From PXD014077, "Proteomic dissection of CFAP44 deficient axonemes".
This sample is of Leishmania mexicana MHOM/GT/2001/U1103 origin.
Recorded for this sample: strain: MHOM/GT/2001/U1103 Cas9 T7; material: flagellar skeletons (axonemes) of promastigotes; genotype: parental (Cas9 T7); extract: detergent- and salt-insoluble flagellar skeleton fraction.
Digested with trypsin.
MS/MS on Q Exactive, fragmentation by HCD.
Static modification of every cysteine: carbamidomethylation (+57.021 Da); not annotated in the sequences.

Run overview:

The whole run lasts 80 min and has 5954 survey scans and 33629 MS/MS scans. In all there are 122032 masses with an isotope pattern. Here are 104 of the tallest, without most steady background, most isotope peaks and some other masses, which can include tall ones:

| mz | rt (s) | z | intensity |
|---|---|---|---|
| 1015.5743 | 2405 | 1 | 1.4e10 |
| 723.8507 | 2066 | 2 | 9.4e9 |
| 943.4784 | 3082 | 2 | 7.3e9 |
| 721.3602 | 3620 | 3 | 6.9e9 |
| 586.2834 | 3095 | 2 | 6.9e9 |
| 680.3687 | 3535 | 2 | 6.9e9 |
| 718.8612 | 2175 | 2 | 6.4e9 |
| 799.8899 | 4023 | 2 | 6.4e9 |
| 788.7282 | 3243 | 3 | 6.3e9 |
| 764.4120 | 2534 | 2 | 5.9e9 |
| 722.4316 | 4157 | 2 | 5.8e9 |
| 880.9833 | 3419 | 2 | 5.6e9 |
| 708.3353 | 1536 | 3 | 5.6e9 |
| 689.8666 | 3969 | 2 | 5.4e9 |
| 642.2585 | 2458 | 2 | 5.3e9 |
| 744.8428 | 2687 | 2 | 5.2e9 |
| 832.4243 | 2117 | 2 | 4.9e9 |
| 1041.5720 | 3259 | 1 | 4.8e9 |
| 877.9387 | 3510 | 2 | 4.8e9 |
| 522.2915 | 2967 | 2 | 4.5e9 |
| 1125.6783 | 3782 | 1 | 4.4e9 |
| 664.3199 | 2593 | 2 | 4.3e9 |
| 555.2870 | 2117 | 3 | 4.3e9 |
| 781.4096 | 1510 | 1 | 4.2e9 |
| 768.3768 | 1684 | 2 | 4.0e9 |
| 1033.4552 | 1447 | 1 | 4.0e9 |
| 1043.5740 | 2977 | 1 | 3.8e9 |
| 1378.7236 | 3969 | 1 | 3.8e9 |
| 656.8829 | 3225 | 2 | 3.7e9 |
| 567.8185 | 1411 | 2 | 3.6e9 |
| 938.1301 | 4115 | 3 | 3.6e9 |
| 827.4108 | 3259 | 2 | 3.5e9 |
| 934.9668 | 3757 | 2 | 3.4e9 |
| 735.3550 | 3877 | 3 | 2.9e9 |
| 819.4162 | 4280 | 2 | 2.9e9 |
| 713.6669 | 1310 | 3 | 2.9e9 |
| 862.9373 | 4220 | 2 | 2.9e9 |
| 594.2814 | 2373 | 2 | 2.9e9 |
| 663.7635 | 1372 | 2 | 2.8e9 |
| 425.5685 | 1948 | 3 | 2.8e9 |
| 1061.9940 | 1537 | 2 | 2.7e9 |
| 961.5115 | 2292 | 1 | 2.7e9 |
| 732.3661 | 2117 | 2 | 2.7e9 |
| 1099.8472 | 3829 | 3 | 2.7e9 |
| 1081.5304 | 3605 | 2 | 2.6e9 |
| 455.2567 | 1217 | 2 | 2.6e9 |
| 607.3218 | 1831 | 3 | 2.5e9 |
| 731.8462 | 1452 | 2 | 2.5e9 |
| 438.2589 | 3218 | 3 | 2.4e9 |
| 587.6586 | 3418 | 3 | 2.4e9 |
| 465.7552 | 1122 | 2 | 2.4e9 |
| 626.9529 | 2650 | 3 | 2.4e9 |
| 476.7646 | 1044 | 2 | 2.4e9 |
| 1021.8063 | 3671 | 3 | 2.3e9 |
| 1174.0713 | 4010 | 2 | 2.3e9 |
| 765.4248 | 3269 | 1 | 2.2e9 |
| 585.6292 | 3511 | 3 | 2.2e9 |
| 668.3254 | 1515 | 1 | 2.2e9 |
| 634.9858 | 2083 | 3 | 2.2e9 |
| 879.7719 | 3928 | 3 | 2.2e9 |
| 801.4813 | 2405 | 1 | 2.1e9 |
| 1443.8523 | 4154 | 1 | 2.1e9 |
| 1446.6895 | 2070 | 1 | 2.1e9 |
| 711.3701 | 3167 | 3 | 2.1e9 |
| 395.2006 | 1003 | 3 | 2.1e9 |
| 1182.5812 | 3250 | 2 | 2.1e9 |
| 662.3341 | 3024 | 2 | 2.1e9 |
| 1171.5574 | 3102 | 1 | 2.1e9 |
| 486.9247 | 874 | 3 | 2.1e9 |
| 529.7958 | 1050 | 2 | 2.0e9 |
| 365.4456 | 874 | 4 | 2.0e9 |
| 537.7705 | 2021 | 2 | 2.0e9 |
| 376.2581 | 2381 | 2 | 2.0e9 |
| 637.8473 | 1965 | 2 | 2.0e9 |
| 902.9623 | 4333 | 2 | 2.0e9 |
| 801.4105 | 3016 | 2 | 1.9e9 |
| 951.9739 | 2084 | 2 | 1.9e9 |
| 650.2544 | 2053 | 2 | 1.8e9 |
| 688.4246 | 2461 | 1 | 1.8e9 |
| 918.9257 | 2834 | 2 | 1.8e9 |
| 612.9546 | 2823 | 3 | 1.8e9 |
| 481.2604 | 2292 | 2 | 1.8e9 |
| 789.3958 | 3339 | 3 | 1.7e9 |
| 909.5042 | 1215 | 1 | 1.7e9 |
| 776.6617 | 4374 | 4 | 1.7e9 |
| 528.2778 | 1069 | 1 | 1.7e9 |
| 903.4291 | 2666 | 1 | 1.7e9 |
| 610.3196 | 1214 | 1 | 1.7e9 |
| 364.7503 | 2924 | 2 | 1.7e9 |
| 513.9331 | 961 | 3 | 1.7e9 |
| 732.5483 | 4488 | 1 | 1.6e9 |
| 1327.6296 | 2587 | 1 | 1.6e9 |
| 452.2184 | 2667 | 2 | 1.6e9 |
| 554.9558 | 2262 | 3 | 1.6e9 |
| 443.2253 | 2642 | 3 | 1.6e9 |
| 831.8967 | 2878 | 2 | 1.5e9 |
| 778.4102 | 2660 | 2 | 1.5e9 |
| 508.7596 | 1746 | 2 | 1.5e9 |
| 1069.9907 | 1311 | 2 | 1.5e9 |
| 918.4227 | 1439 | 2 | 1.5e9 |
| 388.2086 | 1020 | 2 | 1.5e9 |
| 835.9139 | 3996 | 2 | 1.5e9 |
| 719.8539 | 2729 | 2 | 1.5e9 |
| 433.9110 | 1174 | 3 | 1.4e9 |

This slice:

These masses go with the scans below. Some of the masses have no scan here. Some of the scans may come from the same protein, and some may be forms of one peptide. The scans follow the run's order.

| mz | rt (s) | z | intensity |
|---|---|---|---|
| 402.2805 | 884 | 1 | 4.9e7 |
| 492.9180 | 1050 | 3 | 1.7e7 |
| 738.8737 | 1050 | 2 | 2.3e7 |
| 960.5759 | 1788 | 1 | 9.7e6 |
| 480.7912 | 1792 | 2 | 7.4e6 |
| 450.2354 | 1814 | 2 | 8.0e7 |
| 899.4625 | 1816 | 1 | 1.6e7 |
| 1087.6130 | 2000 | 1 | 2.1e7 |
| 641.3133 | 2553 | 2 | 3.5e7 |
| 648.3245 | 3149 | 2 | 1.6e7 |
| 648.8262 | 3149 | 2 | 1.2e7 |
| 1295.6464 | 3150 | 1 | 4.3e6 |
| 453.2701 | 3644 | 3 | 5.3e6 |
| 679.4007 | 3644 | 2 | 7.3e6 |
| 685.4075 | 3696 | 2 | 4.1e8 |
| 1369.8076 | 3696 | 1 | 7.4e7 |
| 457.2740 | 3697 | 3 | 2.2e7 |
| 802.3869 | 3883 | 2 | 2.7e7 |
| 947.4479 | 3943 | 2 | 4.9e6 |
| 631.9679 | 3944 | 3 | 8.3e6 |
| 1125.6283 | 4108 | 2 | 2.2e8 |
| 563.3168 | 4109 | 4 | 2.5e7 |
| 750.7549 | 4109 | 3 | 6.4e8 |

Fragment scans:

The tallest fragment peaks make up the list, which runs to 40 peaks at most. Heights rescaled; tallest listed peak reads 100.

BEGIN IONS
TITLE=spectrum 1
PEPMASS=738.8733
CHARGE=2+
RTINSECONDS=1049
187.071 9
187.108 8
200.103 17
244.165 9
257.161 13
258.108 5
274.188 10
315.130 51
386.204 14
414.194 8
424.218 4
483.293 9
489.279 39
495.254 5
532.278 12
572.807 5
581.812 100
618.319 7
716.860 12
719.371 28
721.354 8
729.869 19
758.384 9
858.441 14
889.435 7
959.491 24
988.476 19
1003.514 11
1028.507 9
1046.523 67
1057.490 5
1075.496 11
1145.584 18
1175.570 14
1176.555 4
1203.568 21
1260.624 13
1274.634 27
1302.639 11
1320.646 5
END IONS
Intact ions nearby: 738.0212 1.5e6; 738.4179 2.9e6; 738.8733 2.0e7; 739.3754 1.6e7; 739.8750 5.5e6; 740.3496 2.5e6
Plausible peptides:
1. GAADVSTRTESQVR	0.99
Assigned peaks:
187.071 → internal-AD
187.108 → internal-VS
200.103 → b3
257.161 → y2-NH3
258.108 → internal-AAD
274.188 → y2
315.130 → b4
386.204 → a5
414.194 → b5
489.279 → y4
532.278 → y9++
572.807 → y10-H2O++
581.812 → y10++
618.319 → y5
719.371 → y6
729.869 → precursor-H2O++
758.384 → b8
858.441 → y7-NH3
959.491 → y8-NH3
988.476 → b10
1046.523 → y9-NH3
1057.490 → b11-H2O
1075.496 → b11
1145.584 → y10-NH3
1175.570 → a12
1203.568 → b12
1260.624 → y11-NH3
1274.634 → a13
1302.639 → b13

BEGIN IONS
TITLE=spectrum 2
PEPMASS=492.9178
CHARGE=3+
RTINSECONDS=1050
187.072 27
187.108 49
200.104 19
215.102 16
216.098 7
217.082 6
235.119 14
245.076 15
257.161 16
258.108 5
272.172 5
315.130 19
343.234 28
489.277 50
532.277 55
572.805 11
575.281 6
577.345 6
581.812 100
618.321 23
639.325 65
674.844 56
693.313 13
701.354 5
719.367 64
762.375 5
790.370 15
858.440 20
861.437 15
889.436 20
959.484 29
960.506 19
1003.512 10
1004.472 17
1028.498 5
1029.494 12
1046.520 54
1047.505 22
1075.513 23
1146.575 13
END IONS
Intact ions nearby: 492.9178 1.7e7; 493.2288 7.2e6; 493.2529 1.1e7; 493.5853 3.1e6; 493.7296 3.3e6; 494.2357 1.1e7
Same neutral mass as scan 1, at another charge and at about the same time. Recurring here: that scan's b3, b4, y4, y5, y6, y9++ and y10++.
Plausible peptides:
1. GAADVSTRTESQVR	0.99
Assigned peaks:
187.072 → internal-AD
187.108 → internal-VS
200.104 → b3
215.102 → internal-DV
216.098 → internal-SQ
217.082 → internal-ES
257.161 → y2-NH3
258.108 → internal-AAD
315.130 → b4
489.277 → y4
532.277 → y9++
572.805 → y10-H2O++
581.812 → y10++
618.321 → y5
639.325 → y11++
674.844 → y12++
701.354 → y6-H2O
719.367 → y6
858.440 → y7-NH3
959.484 → y8-NH3
1046.520 → y9-NH3

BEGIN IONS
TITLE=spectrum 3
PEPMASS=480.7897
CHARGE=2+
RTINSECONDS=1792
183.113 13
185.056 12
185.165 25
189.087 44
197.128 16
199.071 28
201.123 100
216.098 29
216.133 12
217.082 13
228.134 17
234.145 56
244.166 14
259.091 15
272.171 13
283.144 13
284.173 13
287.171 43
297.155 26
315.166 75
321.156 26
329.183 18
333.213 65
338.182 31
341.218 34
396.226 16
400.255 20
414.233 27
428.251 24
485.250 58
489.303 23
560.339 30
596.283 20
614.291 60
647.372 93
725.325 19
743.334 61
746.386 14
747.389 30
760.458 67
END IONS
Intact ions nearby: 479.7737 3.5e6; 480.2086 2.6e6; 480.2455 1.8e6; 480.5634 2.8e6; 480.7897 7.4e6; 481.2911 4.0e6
Plausible peptides:
1. TVISAGVVSK	0.99
Assigned peaks:
183.113 → b2-H2O
201.123 → b2
216.098 → internal-SAG
216.133 → y2-H2O
228.134 → internal-AGV
234.145 → y2
315.166 → internal-SAGV
329.183 → internal-ISAG
333.213 → y3
489.303 → y5
560.339 → y6
647.372 → y7
760.458 → y8

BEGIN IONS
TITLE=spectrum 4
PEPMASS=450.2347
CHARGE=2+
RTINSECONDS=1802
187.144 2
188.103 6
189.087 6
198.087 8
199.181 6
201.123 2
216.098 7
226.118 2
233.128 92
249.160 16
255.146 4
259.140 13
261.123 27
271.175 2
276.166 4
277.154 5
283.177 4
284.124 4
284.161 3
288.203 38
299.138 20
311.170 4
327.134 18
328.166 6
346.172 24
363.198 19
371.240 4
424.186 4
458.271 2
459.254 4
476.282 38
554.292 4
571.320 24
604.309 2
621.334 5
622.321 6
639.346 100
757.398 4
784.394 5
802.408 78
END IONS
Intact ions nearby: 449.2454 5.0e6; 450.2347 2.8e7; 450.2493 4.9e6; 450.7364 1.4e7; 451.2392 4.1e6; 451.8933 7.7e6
Plausible peptides:
1. PYYISTR	0.99
Assigned peaks:
189.087 → internal-ST
201.123 → internal-IS
233.128 → a2
249.160 → internal-YI-CO
259.140 → y2-NH3
261.123 → b2
276.166 → y2
277.154 → internal-YI
299.138 → internal-YY-CO
311.170 → y5-H2O++
327.134 → internal-YY
346.172 → y3-NH3
363.198 → y3
424.186 → b3
458.271 → y4-H2O
459.254 → y4-NH3
476.282 → y4
621.334 → y5-H2O
622.321 → y5-NH3
639.346 → y5
784.394 → y6-H2O
802.408 → y6

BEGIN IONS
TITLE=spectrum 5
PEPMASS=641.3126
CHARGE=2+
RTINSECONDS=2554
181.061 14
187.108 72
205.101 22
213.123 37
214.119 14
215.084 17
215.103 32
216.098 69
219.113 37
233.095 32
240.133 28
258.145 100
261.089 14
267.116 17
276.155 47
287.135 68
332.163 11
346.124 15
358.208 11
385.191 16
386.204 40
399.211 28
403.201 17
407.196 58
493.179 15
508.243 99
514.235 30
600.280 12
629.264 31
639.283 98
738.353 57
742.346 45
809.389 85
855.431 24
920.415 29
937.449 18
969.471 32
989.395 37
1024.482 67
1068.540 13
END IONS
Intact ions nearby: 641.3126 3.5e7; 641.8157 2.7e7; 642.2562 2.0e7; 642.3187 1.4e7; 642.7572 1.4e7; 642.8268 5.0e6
Plausible peptides:
1. SAVSQAVMTMEK	0.99
Assigned peaks:
187.108 → internal-VS
205.101 → internal-MT-CO
215.084 → internal-MT-H2O
216.098 → internal-SQ
233.095 → internal-MT
240.133 → b3-H2O
258.145 → b3
261.089 → internal-ME
276.155 → y2
287.135 → internal-SQA
332.163 → internal-VMT
386.204 → internal-AVSQ
403.201 → internal-AVMT
407.196 → y3
493.179 → internal-MTME
508.243 → y4
639.283 → y5
738.353 → y6
809.389 → y7
920.415 → y8-NH3
937.449 → y8
1024.482 → y9
Likely interfering peptide: DVVNLIDDSHR, charge 2, m/z 641.82; its peaks: b2 215.103, y3 399.211, y4 514.235, y5 629.264, y6 742.346, y7 855.431, y8 969.471, y9 1068.540

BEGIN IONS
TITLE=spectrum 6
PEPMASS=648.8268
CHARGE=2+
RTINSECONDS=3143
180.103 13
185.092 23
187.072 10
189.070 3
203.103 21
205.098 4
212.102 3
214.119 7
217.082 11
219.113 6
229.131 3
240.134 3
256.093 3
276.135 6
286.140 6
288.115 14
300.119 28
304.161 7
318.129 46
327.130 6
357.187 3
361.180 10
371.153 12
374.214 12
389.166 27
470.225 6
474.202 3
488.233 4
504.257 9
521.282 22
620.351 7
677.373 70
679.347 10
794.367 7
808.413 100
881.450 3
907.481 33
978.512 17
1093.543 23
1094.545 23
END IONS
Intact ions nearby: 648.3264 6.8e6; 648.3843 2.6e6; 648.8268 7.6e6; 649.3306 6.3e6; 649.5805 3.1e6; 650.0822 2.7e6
Plausible peptides:
1. TTDAVMGVFGAAR with an M+1 precursor	0.99
Assigned peaks:
185.092 → b2-H2O
187.072 → internal-DA
189.070 → internal-MG
203.103 → b2
205.098 → internal-FG
217.082 → internal-TD
229.131 → y2-NH3
276.135 → internal-FGA
286.140 → internal-DAV
300.119 → b3-H2O
318.129 → b3
357.187 → y4-NH3
371.153 → b4-H2O
374.214 → y4
389.166 → b4
470.225 → b5-H2O
488.233 → b5
504.257 → y5-NH3
521.282 → y5
620.351 → y6
677.373 → y7
808.413 → y8
907.481 → y9
978.512 → y10
1093.543 → y11
1094.545 → y11 iso1

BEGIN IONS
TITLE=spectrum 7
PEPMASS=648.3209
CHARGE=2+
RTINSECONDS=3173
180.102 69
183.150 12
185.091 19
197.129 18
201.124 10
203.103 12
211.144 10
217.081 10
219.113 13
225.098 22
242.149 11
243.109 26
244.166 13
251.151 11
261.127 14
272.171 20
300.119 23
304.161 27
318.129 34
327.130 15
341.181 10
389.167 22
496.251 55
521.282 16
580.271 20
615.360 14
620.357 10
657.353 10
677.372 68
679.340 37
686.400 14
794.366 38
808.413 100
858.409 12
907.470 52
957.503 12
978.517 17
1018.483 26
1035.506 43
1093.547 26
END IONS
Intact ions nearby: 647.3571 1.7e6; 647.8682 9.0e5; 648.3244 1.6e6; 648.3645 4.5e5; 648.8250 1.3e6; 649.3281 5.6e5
Plausible peptides:
1. TTDAVMGVFGAAR	0.90
Assigned peaks:
185.091 → b2-H2O
203.103 → b2
217.081 → internal-TD
300.119 → b3-H2O
318.129 → b3
389.167 → b4
521.282 → y5
620.357 → y6
677.372 → y7
808.413 → y8
978.517 → y10
1093.547 → y11

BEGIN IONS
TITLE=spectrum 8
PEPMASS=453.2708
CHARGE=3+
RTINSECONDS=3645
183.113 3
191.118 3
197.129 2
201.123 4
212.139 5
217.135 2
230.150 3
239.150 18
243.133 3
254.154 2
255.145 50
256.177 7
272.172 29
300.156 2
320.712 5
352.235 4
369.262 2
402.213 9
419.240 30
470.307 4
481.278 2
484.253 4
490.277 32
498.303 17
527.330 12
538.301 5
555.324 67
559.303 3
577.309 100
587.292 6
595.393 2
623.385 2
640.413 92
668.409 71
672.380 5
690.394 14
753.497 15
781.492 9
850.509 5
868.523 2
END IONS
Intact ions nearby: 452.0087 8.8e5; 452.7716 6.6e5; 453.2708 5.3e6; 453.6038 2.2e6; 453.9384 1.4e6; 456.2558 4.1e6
Plausible peptides:
1. VRIEGLLSAFPR	0.99
Assigned peaks:
183.113 → internal-LS-H2O
201.123 → internal-LS
239.150 → b2-NH3
243.133 → internal-IE
255.145 → y2-NH3
256.177 → b2
272.172 → y2
300.156 → internal-IEG
352.235 → b3-NH3
369.262 → b3
402.213 → y3-NH3
419.240 → y3
470.307 → a4
481.278 → b4-NH3
490.277 → y4
498.303 → b4
527.330 → a5
538.301 → b5-NH3
555.324 → b5
559.303 → y5-H2O
577.309 → y5
640.413 → a6
668.409 → b6
672.380 → y6-H2O
690.394 → y6
753.497 → a7
781.492 → b7
850.509 → b8-H2O
868.523 → b8

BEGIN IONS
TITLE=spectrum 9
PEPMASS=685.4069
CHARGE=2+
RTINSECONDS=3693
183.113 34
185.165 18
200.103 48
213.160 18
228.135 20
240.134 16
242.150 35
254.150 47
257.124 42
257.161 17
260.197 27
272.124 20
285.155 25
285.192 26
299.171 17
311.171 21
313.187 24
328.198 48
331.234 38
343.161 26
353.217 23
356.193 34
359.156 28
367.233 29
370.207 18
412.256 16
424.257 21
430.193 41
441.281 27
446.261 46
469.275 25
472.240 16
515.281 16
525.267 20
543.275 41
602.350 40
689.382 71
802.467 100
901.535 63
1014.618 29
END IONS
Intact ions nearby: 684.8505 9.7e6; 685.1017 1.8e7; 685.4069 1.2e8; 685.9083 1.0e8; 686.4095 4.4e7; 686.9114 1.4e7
Plausible peptides:
1. GVAGALVLSGVDAIK	0.99
Assigned peaks:
185.165 → internal-LV-CO
200.103 → internal-AGA
213.160 → internal-LV
228.135 → b3
242.150 → internal-GAL
257.161 → a4
260.197 → y2
272.124 → internal-GVD
285.155 → b4
299.171 → internal-VAGA
313.187 → internal-AGAL
328.198 → a5
331.234 → y3
343.161 → internal-GVDA
356.193 → b5
359.156 → internal-SGVD
441.281 → a6
446.261 → y4
469.275 → b6
602.350 → y6
689.382 → y7
802.467 → y8
901.535 → y9
1014.618 → y10

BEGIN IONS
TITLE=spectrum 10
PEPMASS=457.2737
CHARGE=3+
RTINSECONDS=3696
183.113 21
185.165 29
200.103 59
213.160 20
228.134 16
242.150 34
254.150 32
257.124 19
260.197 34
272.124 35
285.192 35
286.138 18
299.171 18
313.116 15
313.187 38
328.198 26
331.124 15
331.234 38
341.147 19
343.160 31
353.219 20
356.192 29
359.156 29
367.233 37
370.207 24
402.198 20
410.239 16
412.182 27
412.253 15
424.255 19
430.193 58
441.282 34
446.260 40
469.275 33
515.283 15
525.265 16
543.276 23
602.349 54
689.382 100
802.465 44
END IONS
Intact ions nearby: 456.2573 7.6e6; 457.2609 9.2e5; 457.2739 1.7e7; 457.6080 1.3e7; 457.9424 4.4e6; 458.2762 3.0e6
The same neutral mass as scan 9, in a different charge state and at about the same time. Shared peaks include scan 9's b5, b6, y2, y3, y4, y6, y7 and y8.
Plausible peptides:
1. GVAGALVLSGVDAIK	0.99
Assigned peaks:
200.103 → internal-AGA
228.134 → b3
242.150 → internal-GAL
260.197 → y2
272.124 → internal-GVD
286.138 → internal-VDA
299.171 → internal-VAGA
313.187 → internal-AGAL
328.198 → a5
331.234 → y3
343.160 → internal-GVDA
356.192 → b5
359.156 → internal-SGVD
441.282 → a6
446.260 → y4
469.275 → b6
602.349 → y6
689.382 → y7
802.465 → y8

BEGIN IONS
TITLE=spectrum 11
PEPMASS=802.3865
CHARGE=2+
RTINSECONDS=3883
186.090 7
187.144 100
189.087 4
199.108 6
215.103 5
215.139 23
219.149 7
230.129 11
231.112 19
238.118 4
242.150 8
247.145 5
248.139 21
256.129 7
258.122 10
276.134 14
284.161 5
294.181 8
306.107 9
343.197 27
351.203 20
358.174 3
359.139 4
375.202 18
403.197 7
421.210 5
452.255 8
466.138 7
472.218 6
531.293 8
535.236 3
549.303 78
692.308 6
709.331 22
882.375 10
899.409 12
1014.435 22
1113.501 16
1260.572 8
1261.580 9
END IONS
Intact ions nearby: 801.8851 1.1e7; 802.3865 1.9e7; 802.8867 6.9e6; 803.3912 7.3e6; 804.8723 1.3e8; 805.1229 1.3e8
Plausible peptides: unassigned

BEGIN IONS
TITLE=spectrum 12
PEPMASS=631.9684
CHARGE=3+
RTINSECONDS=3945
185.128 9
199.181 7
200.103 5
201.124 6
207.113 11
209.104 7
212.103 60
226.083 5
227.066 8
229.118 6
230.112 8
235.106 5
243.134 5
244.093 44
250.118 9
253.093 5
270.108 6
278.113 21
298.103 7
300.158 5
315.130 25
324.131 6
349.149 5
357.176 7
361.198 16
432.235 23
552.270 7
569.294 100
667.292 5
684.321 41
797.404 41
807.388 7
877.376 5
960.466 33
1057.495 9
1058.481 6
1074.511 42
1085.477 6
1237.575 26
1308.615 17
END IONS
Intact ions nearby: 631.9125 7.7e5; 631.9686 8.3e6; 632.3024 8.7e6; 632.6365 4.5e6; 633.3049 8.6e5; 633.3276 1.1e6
Plausible peptides:
1. GTALDQAYNYLDHAWR	0.99
Assigned peaks:
185.128 → internal-AL
200.103 → internal-QA
201.124 → internal-LD-CO
207.113 → internal-AY-CO
209.104 → internal-HA
212.103 → b3-H2O
229.118 → internal-LD
230.112 → b3
235.106 → internal-AY
244.093 → internal-DQ
250.118 → internal-YN-CO
253.093 → internal-DH
278.113 → internal-YN
315.130 → internal-DQA
324.131 → internal-DHA
349.149 → internal-AYN
357.176 → internal-LDQ
361.198 → y2
432.235 → y3
552.270 → y4-NH3
569.294 → y4
667.292 → y5-NH3
684.321 → y5
797.404 → y6
960.466 → y7
1074.511 → y8
1237.575 → y9
1308.615 → y10

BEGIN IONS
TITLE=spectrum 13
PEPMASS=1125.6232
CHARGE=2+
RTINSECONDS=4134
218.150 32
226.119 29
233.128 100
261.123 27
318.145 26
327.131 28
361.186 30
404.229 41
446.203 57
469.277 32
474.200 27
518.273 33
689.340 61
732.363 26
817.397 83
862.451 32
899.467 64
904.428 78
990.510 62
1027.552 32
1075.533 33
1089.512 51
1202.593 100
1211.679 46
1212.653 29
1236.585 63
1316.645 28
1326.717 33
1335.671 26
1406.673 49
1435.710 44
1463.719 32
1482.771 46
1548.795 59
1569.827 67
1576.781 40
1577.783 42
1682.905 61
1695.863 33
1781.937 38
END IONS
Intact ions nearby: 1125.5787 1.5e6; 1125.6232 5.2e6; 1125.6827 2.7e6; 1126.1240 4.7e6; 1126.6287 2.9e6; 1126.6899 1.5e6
Relative to scan 10, the neutral mass is about 880.43 Da heavier. Shared peaks include that scan's b6. Moved by the same mass: scan 10's y3 to 1211.679 (y10 here), y4 to 1326.717 (y11 here), y6 to 1482.771 (y13 here), y7 to 1569.827 (y14 here), y8 to 1682.905 (y15 here).
Plausible peptides:
1. GVAGALVLSGVDAIKPYYISTR	0.90
Assigned peaks:
469.277 → b6
899.467 → y7
1027.552 → y8
1211.679 → y10
1326.717 → y11
1482.771 → y13
1569.827 → y14
1682.905 → y15

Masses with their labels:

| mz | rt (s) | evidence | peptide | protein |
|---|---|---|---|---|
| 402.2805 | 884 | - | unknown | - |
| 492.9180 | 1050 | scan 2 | GAADVSTRTESQVR | GRAM domain-containing protein (E9AK06) |
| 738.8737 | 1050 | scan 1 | GAADVSTRTESQVR | GRAM domain-containing protein (E9AK06) |
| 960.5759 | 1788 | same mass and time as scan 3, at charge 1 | TVISAGVVSK | Coatomer subunit delta (E9AQS9) |
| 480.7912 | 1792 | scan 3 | TVISAGVVSK | Coatomer subunit delta (E9AQS9) |
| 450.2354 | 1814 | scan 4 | PYYISTR | ADP/ATP translocase (E9ARX1) |
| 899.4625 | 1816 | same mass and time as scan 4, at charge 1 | PYYISTR | ADP/ATP translocase (E9ARX1) |
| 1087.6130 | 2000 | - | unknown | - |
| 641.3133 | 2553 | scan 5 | SAVSQAVMTMEK | GRAM domain-containing protein (E9AK06) |
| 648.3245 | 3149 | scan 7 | TTDAVMGVFGAAR | GRAM domain-containing protein (E9AK06) |
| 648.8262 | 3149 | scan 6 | TTDAVMGVFGAAR with an M+1 precursor | GRAM domain-containing protein (E9AK06) |
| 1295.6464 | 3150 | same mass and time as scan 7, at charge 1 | TTDAVMGVFGAAR | GRAM domain-containing protein (E9AK06) |
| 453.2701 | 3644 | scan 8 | VRIEGLLSAFPR | Coatomer subunit delta (E9AQS9) |
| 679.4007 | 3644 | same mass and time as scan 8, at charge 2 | VRIEGLLSAFPR | Coatomer subunit delta (E9AQS9) |
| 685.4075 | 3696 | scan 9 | GVAGALVLSGVDAIK | ADP/ATP translocase (E9ARX1) |
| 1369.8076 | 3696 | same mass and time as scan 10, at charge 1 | GVAGALVLSGVDAIK | ADP/ATP translocase (E9ARX1) |
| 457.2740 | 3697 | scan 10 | GVAGALVLSGVDAIK | ADP/ATP translocase (E9ARX1) |
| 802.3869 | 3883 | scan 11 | unknown | - |
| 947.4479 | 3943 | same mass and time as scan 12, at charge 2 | GTALDQAYNYLDHAWR | GRAM domain-containing protein (E9AK06) |
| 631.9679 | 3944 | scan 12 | GTALDQAYNYLDHAWR | GRAM domain-containing protein (E9AK06) |
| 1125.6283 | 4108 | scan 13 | GVAGALVLSGVDAIKPYYISTR | ADP/ATP translocase (E9ARX1) |
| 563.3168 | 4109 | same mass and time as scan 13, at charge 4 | GVAGALVLSGVDAIKPYYISTR | ADP/ATP translocase (E9ARX1) |
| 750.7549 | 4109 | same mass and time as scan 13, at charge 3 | GVAGALVLSGVDAIKPYYISTR | ADP/ATP translocase (E9ARX1) |

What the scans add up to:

- Scans 1, 2, 5, 6, 7 and 12: 4 peptides of GRAM domain-containing protein (LMXM_04_0240, E9AK06). These scans cover residues 75-100, 164-176 and 265-280 of its 290 residues.
- Scans 3 and 8: 2 peptides of Coatomer subunit delta (LMXM_16_1180, E9AQS9). These scans cover residues 2-11 and 27-38 of its 536 residues.
- Scans 4, 9, 10 and 13: 3 peptides of ADP/ATP translocase (LMXM_19_0200, E9ARX1). These scans cover residues 292-313 of its 317 residues.